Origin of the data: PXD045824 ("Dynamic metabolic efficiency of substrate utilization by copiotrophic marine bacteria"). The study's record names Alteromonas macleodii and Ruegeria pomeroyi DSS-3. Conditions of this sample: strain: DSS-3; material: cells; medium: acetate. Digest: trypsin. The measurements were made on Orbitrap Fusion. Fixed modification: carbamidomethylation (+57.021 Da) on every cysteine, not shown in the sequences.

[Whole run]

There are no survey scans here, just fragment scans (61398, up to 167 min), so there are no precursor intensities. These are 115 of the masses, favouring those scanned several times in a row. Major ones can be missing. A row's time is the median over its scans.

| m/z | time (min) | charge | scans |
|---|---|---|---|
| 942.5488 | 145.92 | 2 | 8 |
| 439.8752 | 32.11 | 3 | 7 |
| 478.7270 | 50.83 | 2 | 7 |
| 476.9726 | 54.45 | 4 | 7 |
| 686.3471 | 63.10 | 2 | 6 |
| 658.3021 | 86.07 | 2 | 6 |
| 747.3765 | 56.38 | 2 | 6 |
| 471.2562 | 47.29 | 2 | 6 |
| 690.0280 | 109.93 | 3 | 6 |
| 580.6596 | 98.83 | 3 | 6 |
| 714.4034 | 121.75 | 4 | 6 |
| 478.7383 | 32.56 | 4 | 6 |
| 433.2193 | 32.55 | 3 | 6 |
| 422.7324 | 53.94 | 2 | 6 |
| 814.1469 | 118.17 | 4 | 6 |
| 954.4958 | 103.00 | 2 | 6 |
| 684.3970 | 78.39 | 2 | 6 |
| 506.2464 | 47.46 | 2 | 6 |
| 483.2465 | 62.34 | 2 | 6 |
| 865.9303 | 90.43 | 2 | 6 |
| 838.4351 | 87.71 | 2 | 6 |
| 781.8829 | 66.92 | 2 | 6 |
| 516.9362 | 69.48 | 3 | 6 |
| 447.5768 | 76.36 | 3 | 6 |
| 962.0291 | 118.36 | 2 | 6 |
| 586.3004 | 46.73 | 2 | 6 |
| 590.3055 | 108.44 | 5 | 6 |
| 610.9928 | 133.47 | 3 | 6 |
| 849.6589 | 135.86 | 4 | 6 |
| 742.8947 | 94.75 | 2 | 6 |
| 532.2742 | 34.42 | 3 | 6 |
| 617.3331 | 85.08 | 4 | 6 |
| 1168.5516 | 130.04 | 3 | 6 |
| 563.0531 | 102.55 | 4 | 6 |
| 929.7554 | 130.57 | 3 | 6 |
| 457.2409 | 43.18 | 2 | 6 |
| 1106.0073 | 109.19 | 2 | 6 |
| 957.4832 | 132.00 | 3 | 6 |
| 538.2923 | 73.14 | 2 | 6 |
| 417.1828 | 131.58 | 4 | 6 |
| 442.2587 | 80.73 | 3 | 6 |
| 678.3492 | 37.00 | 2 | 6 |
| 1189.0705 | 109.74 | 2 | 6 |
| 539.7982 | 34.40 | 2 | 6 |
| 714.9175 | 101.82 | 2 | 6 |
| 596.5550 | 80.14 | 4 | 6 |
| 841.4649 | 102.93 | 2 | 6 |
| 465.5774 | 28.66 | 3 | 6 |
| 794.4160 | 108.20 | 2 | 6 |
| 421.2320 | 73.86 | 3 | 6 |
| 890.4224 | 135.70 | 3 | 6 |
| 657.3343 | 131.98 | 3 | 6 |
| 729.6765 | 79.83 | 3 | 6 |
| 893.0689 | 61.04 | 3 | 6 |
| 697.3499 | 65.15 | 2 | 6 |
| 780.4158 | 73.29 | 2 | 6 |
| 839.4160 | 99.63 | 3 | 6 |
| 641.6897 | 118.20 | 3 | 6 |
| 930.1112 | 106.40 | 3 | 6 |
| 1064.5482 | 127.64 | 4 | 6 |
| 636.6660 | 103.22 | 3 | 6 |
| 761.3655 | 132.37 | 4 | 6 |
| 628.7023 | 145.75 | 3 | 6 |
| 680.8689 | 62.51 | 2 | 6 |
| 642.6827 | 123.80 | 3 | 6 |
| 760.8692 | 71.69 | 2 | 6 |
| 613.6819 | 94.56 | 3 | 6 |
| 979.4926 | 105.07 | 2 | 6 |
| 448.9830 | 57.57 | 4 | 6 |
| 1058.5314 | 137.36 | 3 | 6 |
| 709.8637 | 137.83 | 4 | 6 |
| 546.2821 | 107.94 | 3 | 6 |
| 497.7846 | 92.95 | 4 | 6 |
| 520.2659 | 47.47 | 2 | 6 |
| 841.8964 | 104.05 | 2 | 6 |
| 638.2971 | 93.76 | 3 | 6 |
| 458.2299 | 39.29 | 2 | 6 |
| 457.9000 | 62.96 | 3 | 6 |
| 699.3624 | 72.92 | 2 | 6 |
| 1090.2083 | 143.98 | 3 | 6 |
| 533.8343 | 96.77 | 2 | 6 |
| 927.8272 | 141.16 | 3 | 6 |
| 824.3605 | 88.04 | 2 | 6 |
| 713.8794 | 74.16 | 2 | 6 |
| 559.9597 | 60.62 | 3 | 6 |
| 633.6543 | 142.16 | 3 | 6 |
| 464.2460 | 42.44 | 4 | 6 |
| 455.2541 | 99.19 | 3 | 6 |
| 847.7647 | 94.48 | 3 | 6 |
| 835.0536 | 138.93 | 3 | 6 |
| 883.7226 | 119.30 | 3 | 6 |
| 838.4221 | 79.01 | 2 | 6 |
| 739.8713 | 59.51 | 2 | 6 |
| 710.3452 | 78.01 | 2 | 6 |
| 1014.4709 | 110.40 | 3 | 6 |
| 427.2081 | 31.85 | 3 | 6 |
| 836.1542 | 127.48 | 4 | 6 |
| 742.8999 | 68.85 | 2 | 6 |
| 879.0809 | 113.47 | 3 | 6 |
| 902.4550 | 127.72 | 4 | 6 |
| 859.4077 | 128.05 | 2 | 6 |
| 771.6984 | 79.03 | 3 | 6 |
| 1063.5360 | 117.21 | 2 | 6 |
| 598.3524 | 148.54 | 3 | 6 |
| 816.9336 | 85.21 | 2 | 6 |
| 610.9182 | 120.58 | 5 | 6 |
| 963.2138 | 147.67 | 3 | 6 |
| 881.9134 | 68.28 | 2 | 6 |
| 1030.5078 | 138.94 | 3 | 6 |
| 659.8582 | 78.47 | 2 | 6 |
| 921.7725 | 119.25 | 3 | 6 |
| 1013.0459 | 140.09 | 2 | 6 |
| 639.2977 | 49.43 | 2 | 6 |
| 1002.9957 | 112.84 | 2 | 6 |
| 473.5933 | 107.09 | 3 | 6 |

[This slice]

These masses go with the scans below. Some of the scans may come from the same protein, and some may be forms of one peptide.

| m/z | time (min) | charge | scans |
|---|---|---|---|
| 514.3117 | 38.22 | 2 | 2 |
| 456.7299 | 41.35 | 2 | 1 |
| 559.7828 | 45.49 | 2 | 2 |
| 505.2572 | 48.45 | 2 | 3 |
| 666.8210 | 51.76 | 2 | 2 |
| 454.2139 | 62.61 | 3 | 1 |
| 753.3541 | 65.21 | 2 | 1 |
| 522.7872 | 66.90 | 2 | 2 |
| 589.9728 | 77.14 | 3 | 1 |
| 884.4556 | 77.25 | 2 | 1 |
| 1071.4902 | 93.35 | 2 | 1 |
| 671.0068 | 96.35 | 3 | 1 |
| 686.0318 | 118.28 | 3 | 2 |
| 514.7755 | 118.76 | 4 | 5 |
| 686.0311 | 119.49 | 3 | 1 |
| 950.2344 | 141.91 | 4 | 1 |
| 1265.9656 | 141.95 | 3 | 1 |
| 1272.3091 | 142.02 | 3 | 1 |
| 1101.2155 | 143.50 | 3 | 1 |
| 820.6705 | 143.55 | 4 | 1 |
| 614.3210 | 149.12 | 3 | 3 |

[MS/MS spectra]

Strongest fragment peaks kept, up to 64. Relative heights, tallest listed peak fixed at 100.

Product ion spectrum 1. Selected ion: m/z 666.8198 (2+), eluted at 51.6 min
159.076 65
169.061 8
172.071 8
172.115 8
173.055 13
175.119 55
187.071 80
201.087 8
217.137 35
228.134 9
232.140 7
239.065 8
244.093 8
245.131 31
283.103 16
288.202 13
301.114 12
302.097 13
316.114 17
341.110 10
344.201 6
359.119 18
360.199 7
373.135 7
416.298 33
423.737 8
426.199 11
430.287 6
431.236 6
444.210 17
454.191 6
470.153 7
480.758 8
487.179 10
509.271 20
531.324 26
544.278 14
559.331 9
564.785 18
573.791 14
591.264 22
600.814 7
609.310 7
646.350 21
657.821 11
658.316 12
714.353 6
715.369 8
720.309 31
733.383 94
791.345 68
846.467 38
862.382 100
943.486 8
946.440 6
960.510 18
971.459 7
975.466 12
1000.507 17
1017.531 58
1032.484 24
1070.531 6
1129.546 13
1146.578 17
Putative peptide: DAEGNLSDDKLR [0.99]
From: Glutamate synthase family protein (SPO3272, Q5LND9)
Ion assignments: a2 = 159.076, b2-18 = 169.061, int(GN) = 172.071, y1 = 175.119, b2 = 187.071, int(AE) = 201.087, int(NL) = 228.134, int(EGN-18) = 283.103, y2 = 288.202, int(EGN) = 301.114, b3 = 316.114, b4 = 373.135, y3 = 416.298, y7(2+) = 423.737, b5-17 = 470.153, y8(2+) = 480.758, b5 = 487.179, y9(2+) = 509.271, y4 = 531.324, y10-18(2+) = 564.785, y10(2+) = 573.791, y11(2+) = 609.310, y5 = 646.350, precursor-18(2+) = 657.821, y6-18 = 715.369, y6 = 733.383, y7 = 846.467, y8-17 = 943.486, y8 = 960.510, y9-17 = 1000.507, y9 = 1017.531, y10-17 = 1129.546, y10 = 1146.578
Likely co-fragmented peptide: DGEGLAAECAQGR, charge 2, m/z 667.29; its peaks: b2 = 173.055, y2 = 232.140, b3 = 302.097, b4 = 359.119, y3 = 360.199, y4 = 431.236, y5 = 591.264, y6 = 720.309, y7 = 791.345, y8 = 862.382, y9 = 975.466, y10 = 1032.484

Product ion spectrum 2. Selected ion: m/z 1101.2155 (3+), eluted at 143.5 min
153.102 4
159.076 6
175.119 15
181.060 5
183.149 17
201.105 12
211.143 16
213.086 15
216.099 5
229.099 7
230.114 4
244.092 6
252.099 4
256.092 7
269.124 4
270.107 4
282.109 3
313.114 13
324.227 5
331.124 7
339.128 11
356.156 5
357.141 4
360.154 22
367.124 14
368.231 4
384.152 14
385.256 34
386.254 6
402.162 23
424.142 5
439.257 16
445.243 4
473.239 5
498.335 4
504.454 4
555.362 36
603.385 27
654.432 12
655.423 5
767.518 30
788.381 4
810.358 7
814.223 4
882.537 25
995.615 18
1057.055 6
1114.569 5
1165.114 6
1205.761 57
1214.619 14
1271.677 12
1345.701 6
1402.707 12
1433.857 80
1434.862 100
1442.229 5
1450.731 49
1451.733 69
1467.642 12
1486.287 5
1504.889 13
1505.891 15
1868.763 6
Putative peptide: GADSAPDFITVDGGEGGTGAAPMPLIDLVGLPLR and a sodium ion in place of a proton (+21.982 Da), position not fixed by the fragments [0.90]
From: Glutamate synthase family protein (SPO3272, Q5LND9)
Ion assignments: int(SA) = 159.076, y1 = 175.119, int(PL-28) = 183.149, int(PM-28) = 201.105, int(PL) = 211.143, int(PD) = 213.086, a3 = 216.099, int(PM) = 229.099, int(TGA) = 230.114, b3 = 244.092, b4-18 = 313.114, int(PLI) = 324.227, b4 = 331.124, int(PDF) = 360.154, int(E[+21.9819]GGT) = 367.124, y3-17 = 368.231, b5-18 = 384.152, y3 = 385.256, b5 = 402.162, int(PLID) = 439.257, int(PDFI) = 473.239, y4 = 498.335, y5 = 555.362, y11(2+) = 603.385, y6 = 654.432, y7 = 767.518, y8 = 882.537, y9 = 995.615, y22(2+) = 1057.055, y23(2+) = 1114.569, y11 = 1205.761, y25(2+) = 1214.619, y13 = 1433.857, y13+i = 1434.862, y29-17(2+) = 1442.229, y29(2+) = 1450.731, y30(2+) = 1486.287, y14 = 1504.889, y14+i = 1505.891, b21 = 1868.763

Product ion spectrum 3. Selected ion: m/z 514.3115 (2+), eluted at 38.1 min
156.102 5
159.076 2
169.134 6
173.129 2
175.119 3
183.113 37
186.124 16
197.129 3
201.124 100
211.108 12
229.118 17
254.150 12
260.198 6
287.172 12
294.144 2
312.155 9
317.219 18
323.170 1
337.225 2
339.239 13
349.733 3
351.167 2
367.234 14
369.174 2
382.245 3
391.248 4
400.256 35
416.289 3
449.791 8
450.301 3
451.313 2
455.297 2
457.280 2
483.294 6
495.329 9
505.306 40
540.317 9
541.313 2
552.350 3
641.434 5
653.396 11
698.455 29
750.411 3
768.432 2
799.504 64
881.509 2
Putative peptide: EVTGKPVGIK [0.99]
From: Glutamate synthase family protein (SPO3272, Q5LND9)
Ion assignments: int(TG) = 159.076, int(PV-28) = 169.134, int(GK) = 186.124, int(PV) = 197.129, a2 = 201.124, b2-18 = 211.108, b2 = 229.118, int(PVG) = 254.150, y2 = 260.198, int(TGK) = 287.172, b3-18 = 312.155, y3 = 317.219, y7(2+) = 349.733, int(PVGI) = 367.234, b4-18 = 369.174, int(GKPV) = 382.245, y8-18(2+) = 391.248, y8(2+) = 400.256, y4 = 416.289, y9(2+) = 449.791, precursor-18(2+) = 505.306, y6 = 641.434, y7 = 698.455, b8-18 = 750.411, b8 = 768.432, y8 = 799.504, b9 = 881.509

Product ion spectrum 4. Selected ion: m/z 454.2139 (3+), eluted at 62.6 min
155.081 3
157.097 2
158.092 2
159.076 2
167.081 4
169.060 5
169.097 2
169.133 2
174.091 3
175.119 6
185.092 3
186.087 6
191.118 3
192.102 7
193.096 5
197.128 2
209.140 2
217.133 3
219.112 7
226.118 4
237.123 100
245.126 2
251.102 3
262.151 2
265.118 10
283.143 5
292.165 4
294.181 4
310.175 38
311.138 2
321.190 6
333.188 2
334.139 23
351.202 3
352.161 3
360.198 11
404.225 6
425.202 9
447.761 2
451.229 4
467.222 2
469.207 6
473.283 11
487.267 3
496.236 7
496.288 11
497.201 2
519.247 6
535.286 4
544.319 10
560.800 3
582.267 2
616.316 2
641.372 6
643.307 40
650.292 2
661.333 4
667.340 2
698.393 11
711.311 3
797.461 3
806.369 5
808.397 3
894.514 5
Putative peptide: no reliable match
A peptide near this m/z would explain some peaks: ANPSPPVGPALGQR, charge 3, m/z 454.25; its peaks: y1 = 175.119, b2 = 186.087, y3 = 360.198, b5 = 467.222, y4 = 473.283, y5 = 544.319, y6 = 641.372, y7 = 698.393, y8 = 797.461, y9 = 894.514

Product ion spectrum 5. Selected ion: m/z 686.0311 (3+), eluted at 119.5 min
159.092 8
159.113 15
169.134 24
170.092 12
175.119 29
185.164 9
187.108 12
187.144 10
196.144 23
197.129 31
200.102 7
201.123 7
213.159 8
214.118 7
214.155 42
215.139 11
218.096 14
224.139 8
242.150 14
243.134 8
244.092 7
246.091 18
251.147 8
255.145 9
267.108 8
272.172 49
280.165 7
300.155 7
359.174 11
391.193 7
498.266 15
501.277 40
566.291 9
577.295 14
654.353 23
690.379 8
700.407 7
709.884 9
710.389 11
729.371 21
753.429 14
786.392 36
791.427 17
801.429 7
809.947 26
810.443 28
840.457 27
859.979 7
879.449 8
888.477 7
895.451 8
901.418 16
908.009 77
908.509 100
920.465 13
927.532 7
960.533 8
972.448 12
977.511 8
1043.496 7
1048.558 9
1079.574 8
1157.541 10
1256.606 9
Putative peptide: SVIHEVETIAHSVGVPEPR [0.99]
From: Glutamate synthase family protein (SPO3272, Q5LND9)
Ion assignments: a2 = 159.113, y1 = 175.119, b2 = 187.108, y2-17 = 255.145, y2 = 272.172, y4 = 498.266, b5 = 566.291, y6 = 654.353, y7 = 753.429, y15-18(2+) = 801.429, y8 = 840.457, b8 = 895.451, y9 = 977.511, y10 = 1048.558, b10 = 1079.574

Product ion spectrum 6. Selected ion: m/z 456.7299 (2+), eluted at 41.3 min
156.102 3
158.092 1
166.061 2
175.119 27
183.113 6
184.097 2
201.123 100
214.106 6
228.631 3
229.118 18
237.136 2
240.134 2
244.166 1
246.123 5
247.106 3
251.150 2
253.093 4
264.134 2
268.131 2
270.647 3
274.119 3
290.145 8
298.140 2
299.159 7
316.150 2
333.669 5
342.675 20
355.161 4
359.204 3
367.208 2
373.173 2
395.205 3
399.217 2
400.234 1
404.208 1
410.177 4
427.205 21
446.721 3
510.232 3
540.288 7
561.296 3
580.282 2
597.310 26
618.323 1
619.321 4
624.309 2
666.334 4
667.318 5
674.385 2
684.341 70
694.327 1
Putative peptide: DLSGLHDR [0.99]
From: Glutamate synthase family protein (SPO3272, Q5LND9)
Ion assignments: y1-17 = 158.092, y1 = 175.119, a2 = 201.123, b2 = 229.118, int(LH) = 251.150, int(HD) = 253.093, y4(2+) = 270.647, y2 = 290.145, b3-18 = 298.140, y5(2+) = 299.159, b3 = 316.150, y6-18(2+) = 333.669, y6(2+) = 342.675, b4-18 = 355.161, b4 = 373.173, int(SGLH) = 395.205, y7(2+) = 399.217, y3-17 = 410.177, y3 = 427.205, y4 = 540.288, y5-17 = 580.282, y5 = 597.310, y6-18 = 666.334, y6-17 = 667.318, y6 = 684.341

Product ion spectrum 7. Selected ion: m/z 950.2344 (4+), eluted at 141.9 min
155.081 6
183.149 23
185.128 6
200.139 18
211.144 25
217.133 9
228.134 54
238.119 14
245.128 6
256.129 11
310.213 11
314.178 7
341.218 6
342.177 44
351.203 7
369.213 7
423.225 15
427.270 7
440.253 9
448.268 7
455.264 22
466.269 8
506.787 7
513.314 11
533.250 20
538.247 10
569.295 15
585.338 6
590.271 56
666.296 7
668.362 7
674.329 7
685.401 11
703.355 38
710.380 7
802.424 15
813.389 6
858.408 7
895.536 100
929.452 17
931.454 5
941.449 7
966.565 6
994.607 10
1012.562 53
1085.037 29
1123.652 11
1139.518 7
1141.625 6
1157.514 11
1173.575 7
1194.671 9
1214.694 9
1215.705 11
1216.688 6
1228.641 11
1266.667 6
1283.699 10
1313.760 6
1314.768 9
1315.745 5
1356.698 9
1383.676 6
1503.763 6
Putative peptide: NLNIPGTPIFMNAPFPPLDDQFGASEPLVIGPTCR isolated at M+2 [0.85]; alternatively NLNIPGTPIFMN[+0.9840]APFPPLDDQFGASEPLVIGPTCR isolated at M+1 [0.05]
The extra dalton could be deamidation or an isotope peak.
From: Glutamate synthase family protein (SPO3272, Q5LND9)
Ion assignments (first sequence): int(PG) = 155.081, int(IP-28) = 183.149, a2 = 200.139, int(IP) = 211.144, int(PF-28) = 217.133, b2 = 228.134, int(PGT-18) = 238.119, int(PF) = 245.128, int(PGT) = 256.129, int(PLV) = 310.213, a3 = 314.178, int(LNI) = 341.218, b3 = 342.177, int(IPGT) = 369.213, int(PPLD) = 423.225, b4 = 455.264, int(PGTPI) = 466.269, y9(2+) = 506.787, y4 = 533.250, int(PPLDD) = 538.247, y5 = 590.271, int(PIFMNA) = 674.329, y6 = 703.355, b7 = 710.380, y7 = 802.424, y9 = 1012.562, y20(2+) = 1085.037, y11 = 1228.641, y13 = 1356.698, y14 = 1503.763

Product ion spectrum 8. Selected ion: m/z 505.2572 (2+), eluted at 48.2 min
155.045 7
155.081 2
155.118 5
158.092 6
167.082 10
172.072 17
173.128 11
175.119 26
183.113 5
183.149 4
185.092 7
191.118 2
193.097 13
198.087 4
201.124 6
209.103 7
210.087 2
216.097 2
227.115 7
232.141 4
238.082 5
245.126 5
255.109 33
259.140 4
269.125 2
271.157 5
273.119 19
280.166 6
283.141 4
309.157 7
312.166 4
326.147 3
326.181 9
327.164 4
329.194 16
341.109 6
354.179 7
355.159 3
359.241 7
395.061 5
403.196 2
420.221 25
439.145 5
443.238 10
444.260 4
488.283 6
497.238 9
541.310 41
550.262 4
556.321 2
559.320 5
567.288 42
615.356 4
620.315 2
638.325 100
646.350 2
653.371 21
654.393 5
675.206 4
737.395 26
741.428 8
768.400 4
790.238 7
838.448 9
Putative peptide: GNTVAFGSTR [0.99]
From: Glutamate synthase family protein (SPO3272, Q5LND9)
Ion assignments: b2-17 = 155.045, y1-17 = 158.092, b2 = 172.072, int(TV-28) = 173.128, y1 = 175.119, int(TV-18) = 183.113, int(NT-18) = 198.087, int(TV) = 201.124, int(NT) = 216.097, a3 = 245.126, b3-18 = 255.109, y2-17 = 259.140, b3 = 273.119, b4-18 = 354.179, b4-17 = 355.159, y4-17 = 403.196, y4 = 420.221, y5-17 = 550.262, y5 = 567.288, y6-18 = 620.315, y6 = 638.325, y7 = 737.395, y8 = 838.448
Likely co-fragmented peptide: QDDPLNPGR, charge 2, m/z 506.25; its peaks: y2 = 232.141, y3 = 329.194, y4 = 443.238, y5 = 556.321, y6 = 653.371, y7 = 768.400

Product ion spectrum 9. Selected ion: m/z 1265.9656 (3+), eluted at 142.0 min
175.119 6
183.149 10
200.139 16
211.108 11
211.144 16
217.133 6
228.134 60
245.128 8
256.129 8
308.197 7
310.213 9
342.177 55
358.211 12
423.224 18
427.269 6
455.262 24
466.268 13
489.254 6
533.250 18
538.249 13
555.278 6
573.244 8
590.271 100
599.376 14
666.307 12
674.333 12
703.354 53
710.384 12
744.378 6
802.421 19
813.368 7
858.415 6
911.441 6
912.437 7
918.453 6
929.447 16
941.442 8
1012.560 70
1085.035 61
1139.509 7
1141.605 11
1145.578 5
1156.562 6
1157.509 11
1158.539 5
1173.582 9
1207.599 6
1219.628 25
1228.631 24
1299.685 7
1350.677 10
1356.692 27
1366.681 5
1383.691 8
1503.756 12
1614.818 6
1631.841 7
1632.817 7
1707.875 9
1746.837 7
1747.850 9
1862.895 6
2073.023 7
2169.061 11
Putative peptide: NLNIPGTPIFMNAPFPPLDDQFGASEPLVIGPTCR [0.99]
From: Glutamate synthase family protein (SPO3272, Q5LND9)
Ion assignments: y1 = 175.119, int(IP-28) = 183.149, a2 = 200.139, b2-17 = 211.108, int(IP) = 211.144, int(PF-28) = 217.133, b2 = 228.134, int(PF) = 245.128, int(PGT) = 256.129, int(PPL) = 308.197, int(PLV) = 310.213, b3 = 342.177, int(PIF) = 358.211, int(PPLD) = 423.224, b4 = 455.262, int(PGTPI) = 466.268, int(PIFM) = 489.254, y4 = 533.250, int(PPLDD) = 538.249, y5-17 = 573.244, y5 = 590.271, int(PPLDDQ) = 666.307, int(PIFMNA) = 674.333, y6 = 703.354, b7 = 710.384, y7 = 802.421, y9 = 1012.560, y20(2+) = 1085.035, y10 = 1141.605, y11 = 1228.631, y13 = 1356.692, b13-17 = 1366.681, y14 = 1503.756, y16 = 1746.837, y16+i = 1747.850, y20 = 2169.061

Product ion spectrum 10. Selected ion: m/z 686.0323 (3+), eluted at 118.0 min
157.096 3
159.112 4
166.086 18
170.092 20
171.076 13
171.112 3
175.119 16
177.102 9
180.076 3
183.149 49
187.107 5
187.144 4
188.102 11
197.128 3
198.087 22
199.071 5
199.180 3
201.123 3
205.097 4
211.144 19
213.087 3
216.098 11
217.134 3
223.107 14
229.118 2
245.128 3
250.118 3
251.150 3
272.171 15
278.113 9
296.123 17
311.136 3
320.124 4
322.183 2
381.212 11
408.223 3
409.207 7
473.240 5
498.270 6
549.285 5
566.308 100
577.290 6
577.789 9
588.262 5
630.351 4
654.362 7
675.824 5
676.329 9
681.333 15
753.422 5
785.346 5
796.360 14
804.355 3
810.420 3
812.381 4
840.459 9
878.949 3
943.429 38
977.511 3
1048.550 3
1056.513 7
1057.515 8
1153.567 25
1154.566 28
The same precursor as scan 5, but 2 min earlier. The peaks in common include that scan's y1, y2, y4, y6, y7, y8, y9 and y10.
Putative peptide: SVIHEVETIAHSVGVPEPR [0.90]
From: Glutamate synthase family protein (SPO3272, Q5LND9)
Ion assignments: a2 = 159.112, y1 = 175.119, b2 = 187.107, y2 = 272.171, y4 = 498.270, y6 = 654.362, y7 = 753.422, y15(2+) = 810.420, y8 = 840.459, y16(2+) = 878.949, y9 = 977.511, y10 = 1048.550
Likely co-fragmented peptide: QSPIFDDPFFR, charge 2, m/z 684.83; its peaks: b2 = 216.098, y4 = 566.308, y5 = 681.333, y6 = 796.360, y7 = 943.429, y8 = 1056.513, y9 = 1153.567

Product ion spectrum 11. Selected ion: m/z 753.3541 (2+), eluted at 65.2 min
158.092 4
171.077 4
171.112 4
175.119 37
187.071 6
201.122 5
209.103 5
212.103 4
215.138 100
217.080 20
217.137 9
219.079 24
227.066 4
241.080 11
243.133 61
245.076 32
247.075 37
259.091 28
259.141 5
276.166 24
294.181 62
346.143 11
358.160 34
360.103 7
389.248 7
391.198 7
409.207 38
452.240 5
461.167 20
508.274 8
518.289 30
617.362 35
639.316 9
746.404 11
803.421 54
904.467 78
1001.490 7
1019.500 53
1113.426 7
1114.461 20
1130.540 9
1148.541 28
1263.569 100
Putative peptide: LEDEDTGEVELTR [0.99]
From: UPF0260 protein SPO3155 (SPO3155, Q5LNP8)
Ion assignments: y1-17 = 158.092, y1 = 175.119, int(GE) = 187.071, a2 = 215.138, int(DT) = 217.080, int(ED-18) = 227.066, b2 = 243.133, int(ED) = 245.076, y2-17 = 259.141, y2 = 276.166, b3 = 358.160, int(DED) = 360.103, y3 = 389.248, y4 = 518.289, y5 = 617.362, y6 = 746.404, y7 = 803.421, y8 = 904.467, y9-18 = 1001.490, y9 = 1019.500, y10-18 = 1130.540, y10 = 1148.541, y11 = 1263.569

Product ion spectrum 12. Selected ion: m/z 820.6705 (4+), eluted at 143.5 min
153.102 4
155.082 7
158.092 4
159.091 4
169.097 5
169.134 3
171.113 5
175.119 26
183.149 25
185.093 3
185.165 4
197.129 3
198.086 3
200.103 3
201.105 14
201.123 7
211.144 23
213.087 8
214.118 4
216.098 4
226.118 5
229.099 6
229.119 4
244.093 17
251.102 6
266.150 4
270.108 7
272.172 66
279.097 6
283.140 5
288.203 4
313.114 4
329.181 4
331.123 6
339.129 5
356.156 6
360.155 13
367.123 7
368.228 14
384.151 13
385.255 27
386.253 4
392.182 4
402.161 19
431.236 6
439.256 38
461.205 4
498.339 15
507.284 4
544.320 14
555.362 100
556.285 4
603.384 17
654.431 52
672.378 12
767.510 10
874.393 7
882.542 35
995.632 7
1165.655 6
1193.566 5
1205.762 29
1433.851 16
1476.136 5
Compared with scan 2, the neutral mass is about 21.97 Da lighter. Recurring here: scan 2's y5, y6, y7, y8, y9, y11, y11(2+) and y13.
Putative peptide: GADSAPDFITVDGGEGGTGAAPMPLIDLVGLPLR [0.90]
From: Glutamate synthase family protein (SPO3272, Q5LND9)
Ion assignments: y1-17 = 158.092, int(AP) = 169.097, int(GL) = 171.113, y1 = 175.119, int(PL-28) = 183.149, int(PD-28) = 185.093, int(GAA) = 200.103, int(PM-28) = 201.105, int(TV) = 201.123, int(PL) = 211.144, int(PD) = 213.087, a3 = 216.098, int(PM) = 229.099, int(ID) = 229.119, b3 = 244.093, y2 = 288.203, b4-18 = 313.114, b4 = 331.123, int(PDF) = 360.155, y3-17 = 368.228, b5-18 = 384.151, y3 = 385.255, b5 = 402.161, int(PLID) = 439.256, y4 = 498.339, y5 = 555.362, y11(2+) = 603.384, y6 = 654.431, y7 = 767.510, b9 = 874.393, y8 = 882.542, y9 = 995.632, y11 = 1205.762, y13 = 1433.851

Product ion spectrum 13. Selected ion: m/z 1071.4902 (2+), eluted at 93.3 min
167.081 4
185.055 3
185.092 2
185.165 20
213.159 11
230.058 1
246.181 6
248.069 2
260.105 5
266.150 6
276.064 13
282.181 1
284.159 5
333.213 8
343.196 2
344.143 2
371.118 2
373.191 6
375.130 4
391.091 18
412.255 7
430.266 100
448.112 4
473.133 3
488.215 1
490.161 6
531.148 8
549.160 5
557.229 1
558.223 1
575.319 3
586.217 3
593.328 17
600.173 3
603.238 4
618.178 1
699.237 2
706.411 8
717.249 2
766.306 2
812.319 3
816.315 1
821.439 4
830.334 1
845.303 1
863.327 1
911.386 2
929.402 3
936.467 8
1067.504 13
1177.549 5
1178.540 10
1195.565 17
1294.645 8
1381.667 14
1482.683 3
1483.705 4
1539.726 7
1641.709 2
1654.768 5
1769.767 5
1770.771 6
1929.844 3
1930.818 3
Putative peptide: IVCDDGTSVQMDDLYPSVK [0.99]
From: Glutamate synthase family protein (SPO3272, Q5LND9)
Ion assignments: int(PS-18) = 167.081, int(PS) = 185.092, a2 = 185.165, b2 = 213.159, y2 = 246.181, int(CD-28) = 248.069, int(VC) = 260.105, int(PSV-18) = 266.150, int(CD) = 276.064, int(PSV) = 284.159, y3 = 333.213, int(DDL) = 344.143, b3 = 373.191, int(VCD) = 375.130, int(CDD) = 391.091, y4-18 = 412.255, y4 = 430.266, int(CDDG) = 448.112, b4 = 488.215, int(VCDD) = 490.161, y5-18 = 575.319, y5 = 593.328, b5 = 603.238, y6 = 706.411, y7 = 821.439, b8-18 = 830.334, b9-18 = 929.402, y8 = 936.467, y9 = 1067.504, y10-18 = 1177.549, y10-17 = 1178.540, y10 = 1195.565, y11 = 1294.645, y12 = 1381.667, y14 = 1539.726, y15 = 1654.768

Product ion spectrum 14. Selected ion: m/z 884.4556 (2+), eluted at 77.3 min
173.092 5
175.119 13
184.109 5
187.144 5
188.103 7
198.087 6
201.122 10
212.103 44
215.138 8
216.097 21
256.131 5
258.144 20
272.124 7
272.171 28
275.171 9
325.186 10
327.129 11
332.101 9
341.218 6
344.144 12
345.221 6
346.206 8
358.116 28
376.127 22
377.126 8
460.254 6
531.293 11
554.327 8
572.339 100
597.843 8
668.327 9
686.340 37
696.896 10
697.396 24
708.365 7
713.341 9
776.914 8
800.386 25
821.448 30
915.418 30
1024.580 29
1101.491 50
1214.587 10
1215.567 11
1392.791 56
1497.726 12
Putative peptide: NTCPTGITTHIPSLQK [0.90]
From: Glutamate synthase family protein (SPO3272, Q5LND9)
Ion assignments: int(IT-28) = 187.144, a2 = 188.103, b2-18 = 198.087, int(SL) = 201.122, int(IT) = 215.138, b2 = 216.097, int(PTG) = 256.131, y2-17 = 258.144, y2 = 275.171, b3-18 = 358.116, b3 = 376.127, y5-18 = 554.327, y5 = 572.339, y11(2+) = 597.843, y13(2+) = 696.896, y14(2+) = 776.914, y9 = 1024.580, y13 = 1392.791
Likely co-fragmented peptide: VEDPNLWDNPENAQK, charge 2, m/z 884.91; its peaks: b3 = 344.144, y3 = 346.206, y4 = 460.254, b6 = 668.327, y6 = 686.340, y7 = 800.386, y8 = 915.418, y9 = 1101.491

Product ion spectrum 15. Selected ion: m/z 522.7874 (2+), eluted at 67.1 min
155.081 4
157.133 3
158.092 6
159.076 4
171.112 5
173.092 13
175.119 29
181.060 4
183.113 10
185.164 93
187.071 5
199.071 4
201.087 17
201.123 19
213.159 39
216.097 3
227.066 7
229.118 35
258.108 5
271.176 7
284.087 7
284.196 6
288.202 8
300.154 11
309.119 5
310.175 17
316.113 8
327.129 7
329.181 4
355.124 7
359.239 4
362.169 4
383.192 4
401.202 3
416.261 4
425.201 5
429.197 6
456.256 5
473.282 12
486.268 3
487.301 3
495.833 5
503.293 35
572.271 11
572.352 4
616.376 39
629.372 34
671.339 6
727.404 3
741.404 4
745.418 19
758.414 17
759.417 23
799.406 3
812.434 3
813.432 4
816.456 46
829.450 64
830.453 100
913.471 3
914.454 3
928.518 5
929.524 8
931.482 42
Putative peptide: IDAEISQIR [0.99]
From: Glutamate synthase family protein (SPO3272, Q5LND9)
Ion assignments: y1-17 = 158.092, y1 = 175.119, a2 = 201.123, b2 = 229.118, y2-17 = 271.176, y2 = 288.202, b3 = 300.154, int(DAE) = 316.113, int(ISQ) = 329.181, a4 = 401.202, y3 = 416.261, b4 = 429.197, y4-17 = 486.268, y4 = 503.293, y5 = 616.376, y6-18 = 727.404, y6 = 745.418, y7 = 816.456, y8-18 = 913.471, y8-17 = 914.454, y8 = 931.482
Likely co-fragmented peptide: LVAEGVNALR, charge 2, m/z 521.31; its peaks: b2 = 213.159, b3 = 284.196, y3 = 359.239, y4 = 473.282, y5 = 572.352, y6 = 629.372, y7 = 758.414, y8 = 829.450, y9 = 928.518

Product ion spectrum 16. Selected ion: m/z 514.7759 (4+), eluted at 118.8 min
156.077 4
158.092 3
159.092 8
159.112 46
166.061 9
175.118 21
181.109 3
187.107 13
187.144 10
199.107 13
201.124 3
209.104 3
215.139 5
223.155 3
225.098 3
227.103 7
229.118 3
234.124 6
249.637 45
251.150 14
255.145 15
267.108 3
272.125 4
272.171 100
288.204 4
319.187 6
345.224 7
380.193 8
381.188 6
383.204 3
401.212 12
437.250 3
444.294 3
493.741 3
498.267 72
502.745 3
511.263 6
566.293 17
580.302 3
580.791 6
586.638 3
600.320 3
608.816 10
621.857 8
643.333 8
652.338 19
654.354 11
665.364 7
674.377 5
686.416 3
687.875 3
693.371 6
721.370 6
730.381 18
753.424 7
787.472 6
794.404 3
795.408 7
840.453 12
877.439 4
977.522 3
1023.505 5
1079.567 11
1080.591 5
The same neutral mass as scan 10, in a different charge state. Shared peaks include scan 10's b2, y1, y2, y4, y6, y7, y8 and y9.
Putative peptide: SVIHEVETIAHSVGVPEPR [0.99]
From: Glutamate synthase family protein (SPO3272, Q5LND9)
Ion assignments: y1-17 = 158.092, a2 = 159.112, y1 = 175.118, int(AH-28) = 181.109, b2 = 187.107, int(TI-28) = 187.144, int(PE-28) = 199.107, int(EV-28) = 201.124, int(AH) = 209.104, int(TI) = 215.139, int(IH-28) = 223.155, int(HS) = 225.098, int(PE) = 227.103, int(EV) = 229.118, y4(2+) = 249.637, int(IH) = 251.150, y2-17 = 255.145, int(HE) = 267.108, y2 = 272.171, int(IHE) = 380.193, int(HSVG) = 381.188, y3-18 = 383.204, y3 = 401.212, b4 = 437.250, y4 = 498.267, b5 = 566.293, y5-17 = 580.302, b11(2+) = 608.816, b12-18(2+) = 643.333, b12(2+) = 652.338, y6 = 654.354, b6 = 665.364, b14-18(2+) = 721.370, b14(2+) = 730.381, y7 = 753.424, b7 = 794.404, y8 = 840.453, b8-18 = 877.439, y9 = 977.522, b10 = 1079.567

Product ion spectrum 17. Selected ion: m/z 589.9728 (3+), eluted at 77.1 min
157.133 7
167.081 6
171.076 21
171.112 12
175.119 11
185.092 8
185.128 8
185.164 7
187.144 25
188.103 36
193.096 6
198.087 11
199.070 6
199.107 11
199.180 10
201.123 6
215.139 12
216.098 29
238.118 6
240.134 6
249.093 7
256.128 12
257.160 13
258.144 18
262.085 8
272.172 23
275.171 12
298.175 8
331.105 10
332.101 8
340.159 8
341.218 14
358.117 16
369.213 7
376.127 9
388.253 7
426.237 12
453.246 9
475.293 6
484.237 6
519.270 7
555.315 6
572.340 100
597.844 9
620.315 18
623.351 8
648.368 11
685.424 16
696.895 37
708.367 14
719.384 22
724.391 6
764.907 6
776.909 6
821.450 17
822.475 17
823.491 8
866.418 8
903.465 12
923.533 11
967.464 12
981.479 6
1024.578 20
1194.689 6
The same neutral mass as scan 14, at another charge and at about the same time. Shared peaks include scan 14's b2, b3, y2, y5, y9, y11(2+), y13(2+) and y14(2+).
Putative peptide: NTCPTGITTHIPSLQK [0.99]
From: Glutamate synthase family protein (SPO3272, Q5LND9)
Ion assignments: int(PS-18) = 167.081, int(GI) = 171.112, int(PS) = 185.092, int(IT-28) = 187.144, a2 = 188.103, b2-18 = 198.087, b2-17 = 199.070, int(PT) = 199.107, int(SL) = 201.123, int(IT) = 215.139, b2 = 216.098, int(PTG-18) = 238.118, int(PTG) = 256.128, y2-18 = 257.160, y2-17 = 258.144, int(TC) = 262.085, y2 = 275.171, int(IPS) = 298.175, int(TTH) = 340.159, b3-18 = 358.117, int(PTGI) = 369.213, b3 = 376.127, y3 = 388.253, int(PSLQ) = 426.237, int(ITTH) = 453.246, y4 = 475.293, y5-17 = 555.315, y5 = 572.340, y11(2+) = 597.844, y12(2+) = 648.368, y6 = 685.424, y13(2+) = 696.895, y14(2+) = 776.909, y7 = 822.475, y8 = 923.533, y9 = 1024.578, y11 = 1194.689

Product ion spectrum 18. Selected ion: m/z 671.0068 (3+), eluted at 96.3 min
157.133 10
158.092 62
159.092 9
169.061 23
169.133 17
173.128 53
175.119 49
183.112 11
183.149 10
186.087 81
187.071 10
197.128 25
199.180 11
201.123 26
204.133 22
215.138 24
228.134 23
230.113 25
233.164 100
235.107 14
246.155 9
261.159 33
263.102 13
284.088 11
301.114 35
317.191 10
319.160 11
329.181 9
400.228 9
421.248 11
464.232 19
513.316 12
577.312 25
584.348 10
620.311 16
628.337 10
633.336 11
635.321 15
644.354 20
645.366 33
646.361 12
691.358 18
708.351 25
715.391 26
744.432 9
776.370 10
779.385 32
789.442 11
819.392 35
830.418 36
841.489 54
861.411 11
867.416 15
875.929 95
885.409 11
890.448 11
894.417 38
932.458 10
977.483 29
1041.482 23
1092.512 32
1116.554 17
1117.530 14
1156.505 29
Putative peptide: FILSYRDPEAQANSMIR [0.99]
From: Sulfotransferase family protein (SPO2648, Q5LQ48)
Ion assignments: y1-17 = 158.092, y1 = 175.119, a2 = 233.164, b2 = 261.159, y5 = 620.311, y6 = 691.358, y14(2+) = 819.392, y15-17(2+) = 867.416, y15(2+) = 875.929, y8 = 890.448, y16(2+) = 932.458, y10 = 1116.554
Likely co-fragmented peptide: NADFDAMLM[+15.9949]AAR, charge 2, m/z 671.30; its peaks: b2 = 186.087, y2 = 246.155, b3 = 301.114, y3 = 317.191, y5 = 577.312, y6 = 708.351, y7 = 779.385, y8 = 894.417, y9 = 1041.482, y10 = 1156.505

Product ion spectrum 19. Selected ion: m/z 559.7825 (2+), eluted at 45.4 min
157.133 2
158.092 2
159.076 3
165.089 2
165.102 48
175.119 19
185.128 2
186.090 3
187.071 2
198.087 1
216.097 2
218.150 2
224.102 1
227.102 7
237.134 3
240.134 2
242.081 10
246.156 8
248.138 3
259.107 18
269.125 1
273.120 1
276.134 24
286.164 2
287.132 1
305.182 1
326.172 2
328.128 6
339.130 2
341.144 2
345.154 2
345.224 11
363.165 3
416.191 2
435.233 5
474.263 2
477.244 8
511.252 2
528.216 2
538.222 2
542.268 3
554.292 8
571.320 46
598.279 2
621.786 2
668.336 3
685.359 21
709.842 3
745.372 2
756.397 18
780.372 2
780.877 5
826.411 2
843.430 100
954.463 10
Putative peptide: FQSANPEVAR [0.99]
From: Sulfotransferase family protein (SPO2648, Q5LQ48)
Ion assignments: y1-17 = 158.092, int(SA) = 159.076, y1 = 175.119, int(QS-18) = 198.087, int(QS) = 216.097, int(PE) = 227.102, y2 = 246.156, a2 = 248.138, b2-17 = 259.107, int(QSA-18) = 269.125, int(SAN) = 273.120, b2 = 276.134, y5(2+) = 286.164, int(QSA) = 287.132, int(PEV) = 326.172, int(NPE) = 341.144, b3-18 = 345.154, y3 = 345.224, b3 = 363.165, b4-18 = 416.191, y4 = 474.263, y9-18(2+) = 477.244, y5-17 = 554.292, y5 = 571.320, y6-17 = 668.336, y6 = 685.359, y7 = 756.397, y8-17 = 826.411, y8 = 843.430, y9-17 = 954.463

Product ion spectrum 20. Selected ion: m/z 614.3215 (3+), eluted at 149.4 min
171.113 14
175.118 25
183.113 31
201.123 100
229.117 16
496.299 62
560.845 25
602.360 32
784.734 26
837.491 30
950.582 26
Putative peptide: EVDDFDGLLDLIAHLR [0.90]
From: Glutamate synthase family protein (SPO3272, Q5LND9)
Ion assignments: int(GL) = 171.113, y1 = 175.118, a2 = 201.123, b2 = 229.117, y4 = 496.299, y10(2+) = 560.845, y7 = 837.491, y8 = 950.582

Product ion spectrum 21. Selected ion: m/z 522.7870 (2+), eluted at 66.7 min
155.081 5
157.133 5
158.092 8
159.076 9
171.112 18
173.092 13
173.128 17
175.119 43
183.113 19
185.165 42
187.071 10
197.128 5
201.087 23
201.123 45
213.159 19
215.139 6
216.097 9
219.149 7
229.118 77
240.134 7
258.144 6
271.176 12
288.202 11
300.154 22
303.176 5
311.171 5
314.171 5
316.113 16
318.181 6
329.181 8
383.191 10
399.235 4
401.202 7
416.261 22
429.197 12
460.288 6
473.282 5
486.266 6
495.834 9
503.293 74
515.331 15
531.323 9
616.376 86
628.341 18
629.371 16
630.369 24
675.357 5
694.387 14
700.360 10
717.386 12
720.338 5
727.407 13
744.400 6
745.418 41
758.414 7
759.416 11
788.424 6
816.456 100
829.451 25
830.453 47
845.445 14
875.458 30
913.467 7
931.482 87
Same precursor as scan 15 and at about the same time. The peaks in common include scan 15's y1, y2, y3, y4, y5, y6, y7 and y8.
Putative peptide: IDAEISQIR [0.99]
From: Glutamate synthase family protein (SPO3272, Q5LND9)
Ion assignments: y1-17 = 158.092, int(DA-28) = 159.076, int(AE-28) = 173.092, y1 = 175.119, int(DA) = 187.071, int(AE) = 201.087, a2 = 201.123, int(SQ) = 216.097, b2 = 229.118, y2-17 = 271.176, y2 = 288.202, b3 = 300.154, int(ISQ-18) = 311.171, int(AEI) = 314.171, int(DAE) = 316.113, int(ISQ) = 329.181, y3-17 = 399.235, a4 = 401.202, y3 = 416.261, b4 = 429.197, y4-17 = 486.266, y4 = 503.293, y5 = 616.376, y6-18 = 727.407, y6 = 745.418, y7 = 816.456, y8-18 = 913.467, y8 = 931.482
Likely co-fragmented peptide: LVAEGVNALR, charge 2, m/z 521.31; its peaks: b2 = 213.159, y4 = 473.282, y6 = 629.371, y7 = 758.414, y8 = 829.451

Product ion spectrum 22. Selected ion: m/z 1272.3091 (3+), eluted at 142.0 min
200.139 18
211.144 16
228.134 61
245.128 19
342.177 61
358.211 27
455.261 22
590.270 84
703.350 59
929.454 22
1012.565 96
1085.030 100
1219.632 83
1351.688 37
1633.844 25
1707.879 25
Putative peptide: NLNIPGTPIFM[+15.9949]NAPFPPLDDQFGASEPLVIGPTCR isolated at M+3 [0.50]; alternatively NLNIP[+15.9949]GTPIFMNAPFPPLDDQFGASEPLVIGPTCR isolated at M+3 [0.05]
The fragments leave the site open.
From: Glutamate synthase family protein (SPO3272, Q5LND9), if the peptide is right
Ion assignments (first sequence): a2 = 200.139, int(IP) = 211.144, b2 = 228.134, int(PF) = 245.128, b3 = 342.177, int(PIF) = 358.211, b4 = 455.261, y5 = 590.270, y6 = 703.350, y9 = 1012.565, y20(2+) = 1085.030

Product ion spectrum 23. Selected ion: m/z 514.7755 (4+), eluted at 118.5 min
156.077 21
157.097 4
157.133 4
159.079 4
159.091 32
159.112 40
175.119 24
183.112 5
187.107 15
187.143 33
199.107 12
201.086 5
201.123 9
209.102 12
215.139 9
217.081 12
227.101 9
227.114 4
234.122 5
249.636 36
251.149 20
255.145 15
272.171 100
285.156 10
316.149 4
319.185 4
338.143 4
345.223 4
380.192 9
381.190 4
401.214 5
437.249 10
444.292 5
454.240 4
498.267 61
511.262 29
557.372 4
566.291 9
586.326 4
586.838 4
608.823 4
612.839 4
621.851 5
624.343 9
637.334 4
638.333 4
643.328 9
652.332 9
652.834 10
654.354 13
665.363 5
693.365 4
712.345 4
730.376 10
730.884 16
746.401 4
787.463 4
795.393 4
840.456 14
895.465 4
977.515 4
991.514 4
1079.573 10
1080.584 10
Same neutral mass as scan 5, at another charge. Shared peaks include scan 5's b5, b10, y1, y2, y4, y6, y8 and y9.
Putative peptide: SVIHEVETIAHSVGVPEPR [0.99]
From: Glutamate synthase family protein (SPO3272, Q5LND9)
Ion assignments: int(VG) = 157.097, a2 = 159.112, y1 = 175.119, b2 = 187.107, int(TI-28) = 187.143, int(PE-28) = 199.107, int(AH) = 209.102, int(TI) = 215.139, int(PE) = 227.101, y4(2+) = 249.636, int(IH) = 251.149, y2-17 = 255.145, y2 = 272.171, int(IHE) = 380.192, int(HSVG) = 381.190, y3 = 401.214, b4 = 437.249, y4 = 498.267, b5 = 566.291, b11(2+) = 608.823, y6-17 = 637.334, b12-18(2+) = 643.328, b12(2+) = 652.332, b12(2+)+i = 652.834, y6 = 654.354, b6 = 665.363, b14(2+) = 730.376, b14(2+)+i = 730.884, y8 = 840.456, y9 = 977.515, b10 = 1079.573, b10+i = 1080.584

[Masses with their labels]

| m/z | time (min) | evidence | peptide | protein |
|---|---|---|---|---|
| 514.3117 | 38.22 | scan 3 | EVTGKPVGIK | Glutamate synthase family protein (Q5LND9) |
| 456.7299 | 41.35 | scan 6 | DLSGLHDR | Glutamate synthase family protein (Q5LND9) |
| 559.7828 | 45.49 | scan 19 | FQSANPEVAR | Sulfotransferase family protein (Q5LQ48) |
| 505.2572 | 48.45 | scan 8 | GNTVAFGSTR | Glutamate synthase family protein (Q5LND9) |
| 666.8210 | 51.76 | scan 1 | DAEGNLSDDKLR | Glutamate synthase family protein (Q5LND9) |
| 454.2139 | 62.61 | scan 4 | unlabelled | - |
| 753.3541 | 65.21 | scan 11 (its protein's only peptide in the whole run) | LEDEDTGEVELTR | UPF0260 protein SPO3155 (Q5LNP8) (rests on one peptide) |
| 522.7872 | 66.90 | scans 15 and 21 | IDAEISQIR | Glutamate synthase family protein (Q5LND9) |
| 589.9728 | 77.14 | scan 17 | NTCPTGITTHIPSLQK | Glutamate synthase family protein (Q5LND9) |
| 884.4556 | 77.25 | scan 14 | NTCPTGITTHIPSLQK | Glutamate synthase family protein (Q5LND9) |
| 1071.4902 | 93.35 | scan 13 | IVCDDGTSVQMDDLYPSVK | Glutamate synthase family protein (Q5LND9) |
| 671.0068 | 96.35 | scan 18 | FILSYRDPEAQANSMIR | Sulfotransferase family protein (Q5LQ48) |
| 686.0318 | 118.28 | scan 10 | SVIHEVETIAHSVGVPEPR | Glutamate synthase family protein (Q5LND9) |
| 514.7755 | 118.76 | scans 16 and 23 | SVIHEVETIAHSVGVPEPR | Glutamate synthase family protein (Q5LND9) |
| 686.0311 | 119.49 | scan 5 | SVIHEVETIAHSVGVPEPR | Glutamate synthase family protein (Q5LND9) |
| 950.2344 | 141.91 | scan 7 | NLNIPGTPIFMNAPFPPLDDQFGASEPLVIGPTCR isolated at M+2 | Glutamate synthase family protein (Q5LND9) |
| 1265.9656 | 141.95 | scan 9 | NLNIPGTPIFMNAPFPPLDDQFGASEPLVIGPTCR | Glutamate synthase family protein (Q5LND9) |
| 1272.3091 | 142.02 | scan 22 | NLNIPGTPIFM[+15.9949]NAPFPPLDDQFGASEPLVIGPTCR isolated at M+3 (only a guess) | Glutamate synthase family protein (Q5LND9), if the peptide is right |
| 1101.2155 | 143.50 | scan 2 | GADSAPDFITVDGGEGGTGAAPMPLIDLVGLPLR with a sodium ion in place of a proton (+21.982 Da); the site is not settled | Glutamate synthase family protein (Q5LND9) |
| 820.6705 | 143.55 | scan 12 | GADSAPDFITVDGGEGGTGAAPMPLIDLVGLPLR | Glutamate synthase family protein (Q5LND9) |
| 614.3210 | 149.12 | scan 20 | EVDDFDGLLDLIAHLR | Glutamate synthase family protein (Q5LND9) |

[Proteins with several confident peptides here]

- Scans 1, 2, 3, 5, 6, 7, 8, 9, 10, 12, 13, 14, 15, 16, 17, 20, 21 and 23: 11 peptides of Glutamate synthase family protein (SPO3272, Q5LND9). These scans cover residues 103-147, 216-227, 259-267, 283-308, 328-361, 372-379, 426-441, 458-476 and 485-503 of its 528 residues. Scan 22 may belong here too.
- Scans 18 and 19: 2 peptides of Sulfotransferase family protein (SPO2648, Q5LQ48). These scans cover residues 39-48 and 108-124 of its 229 residues.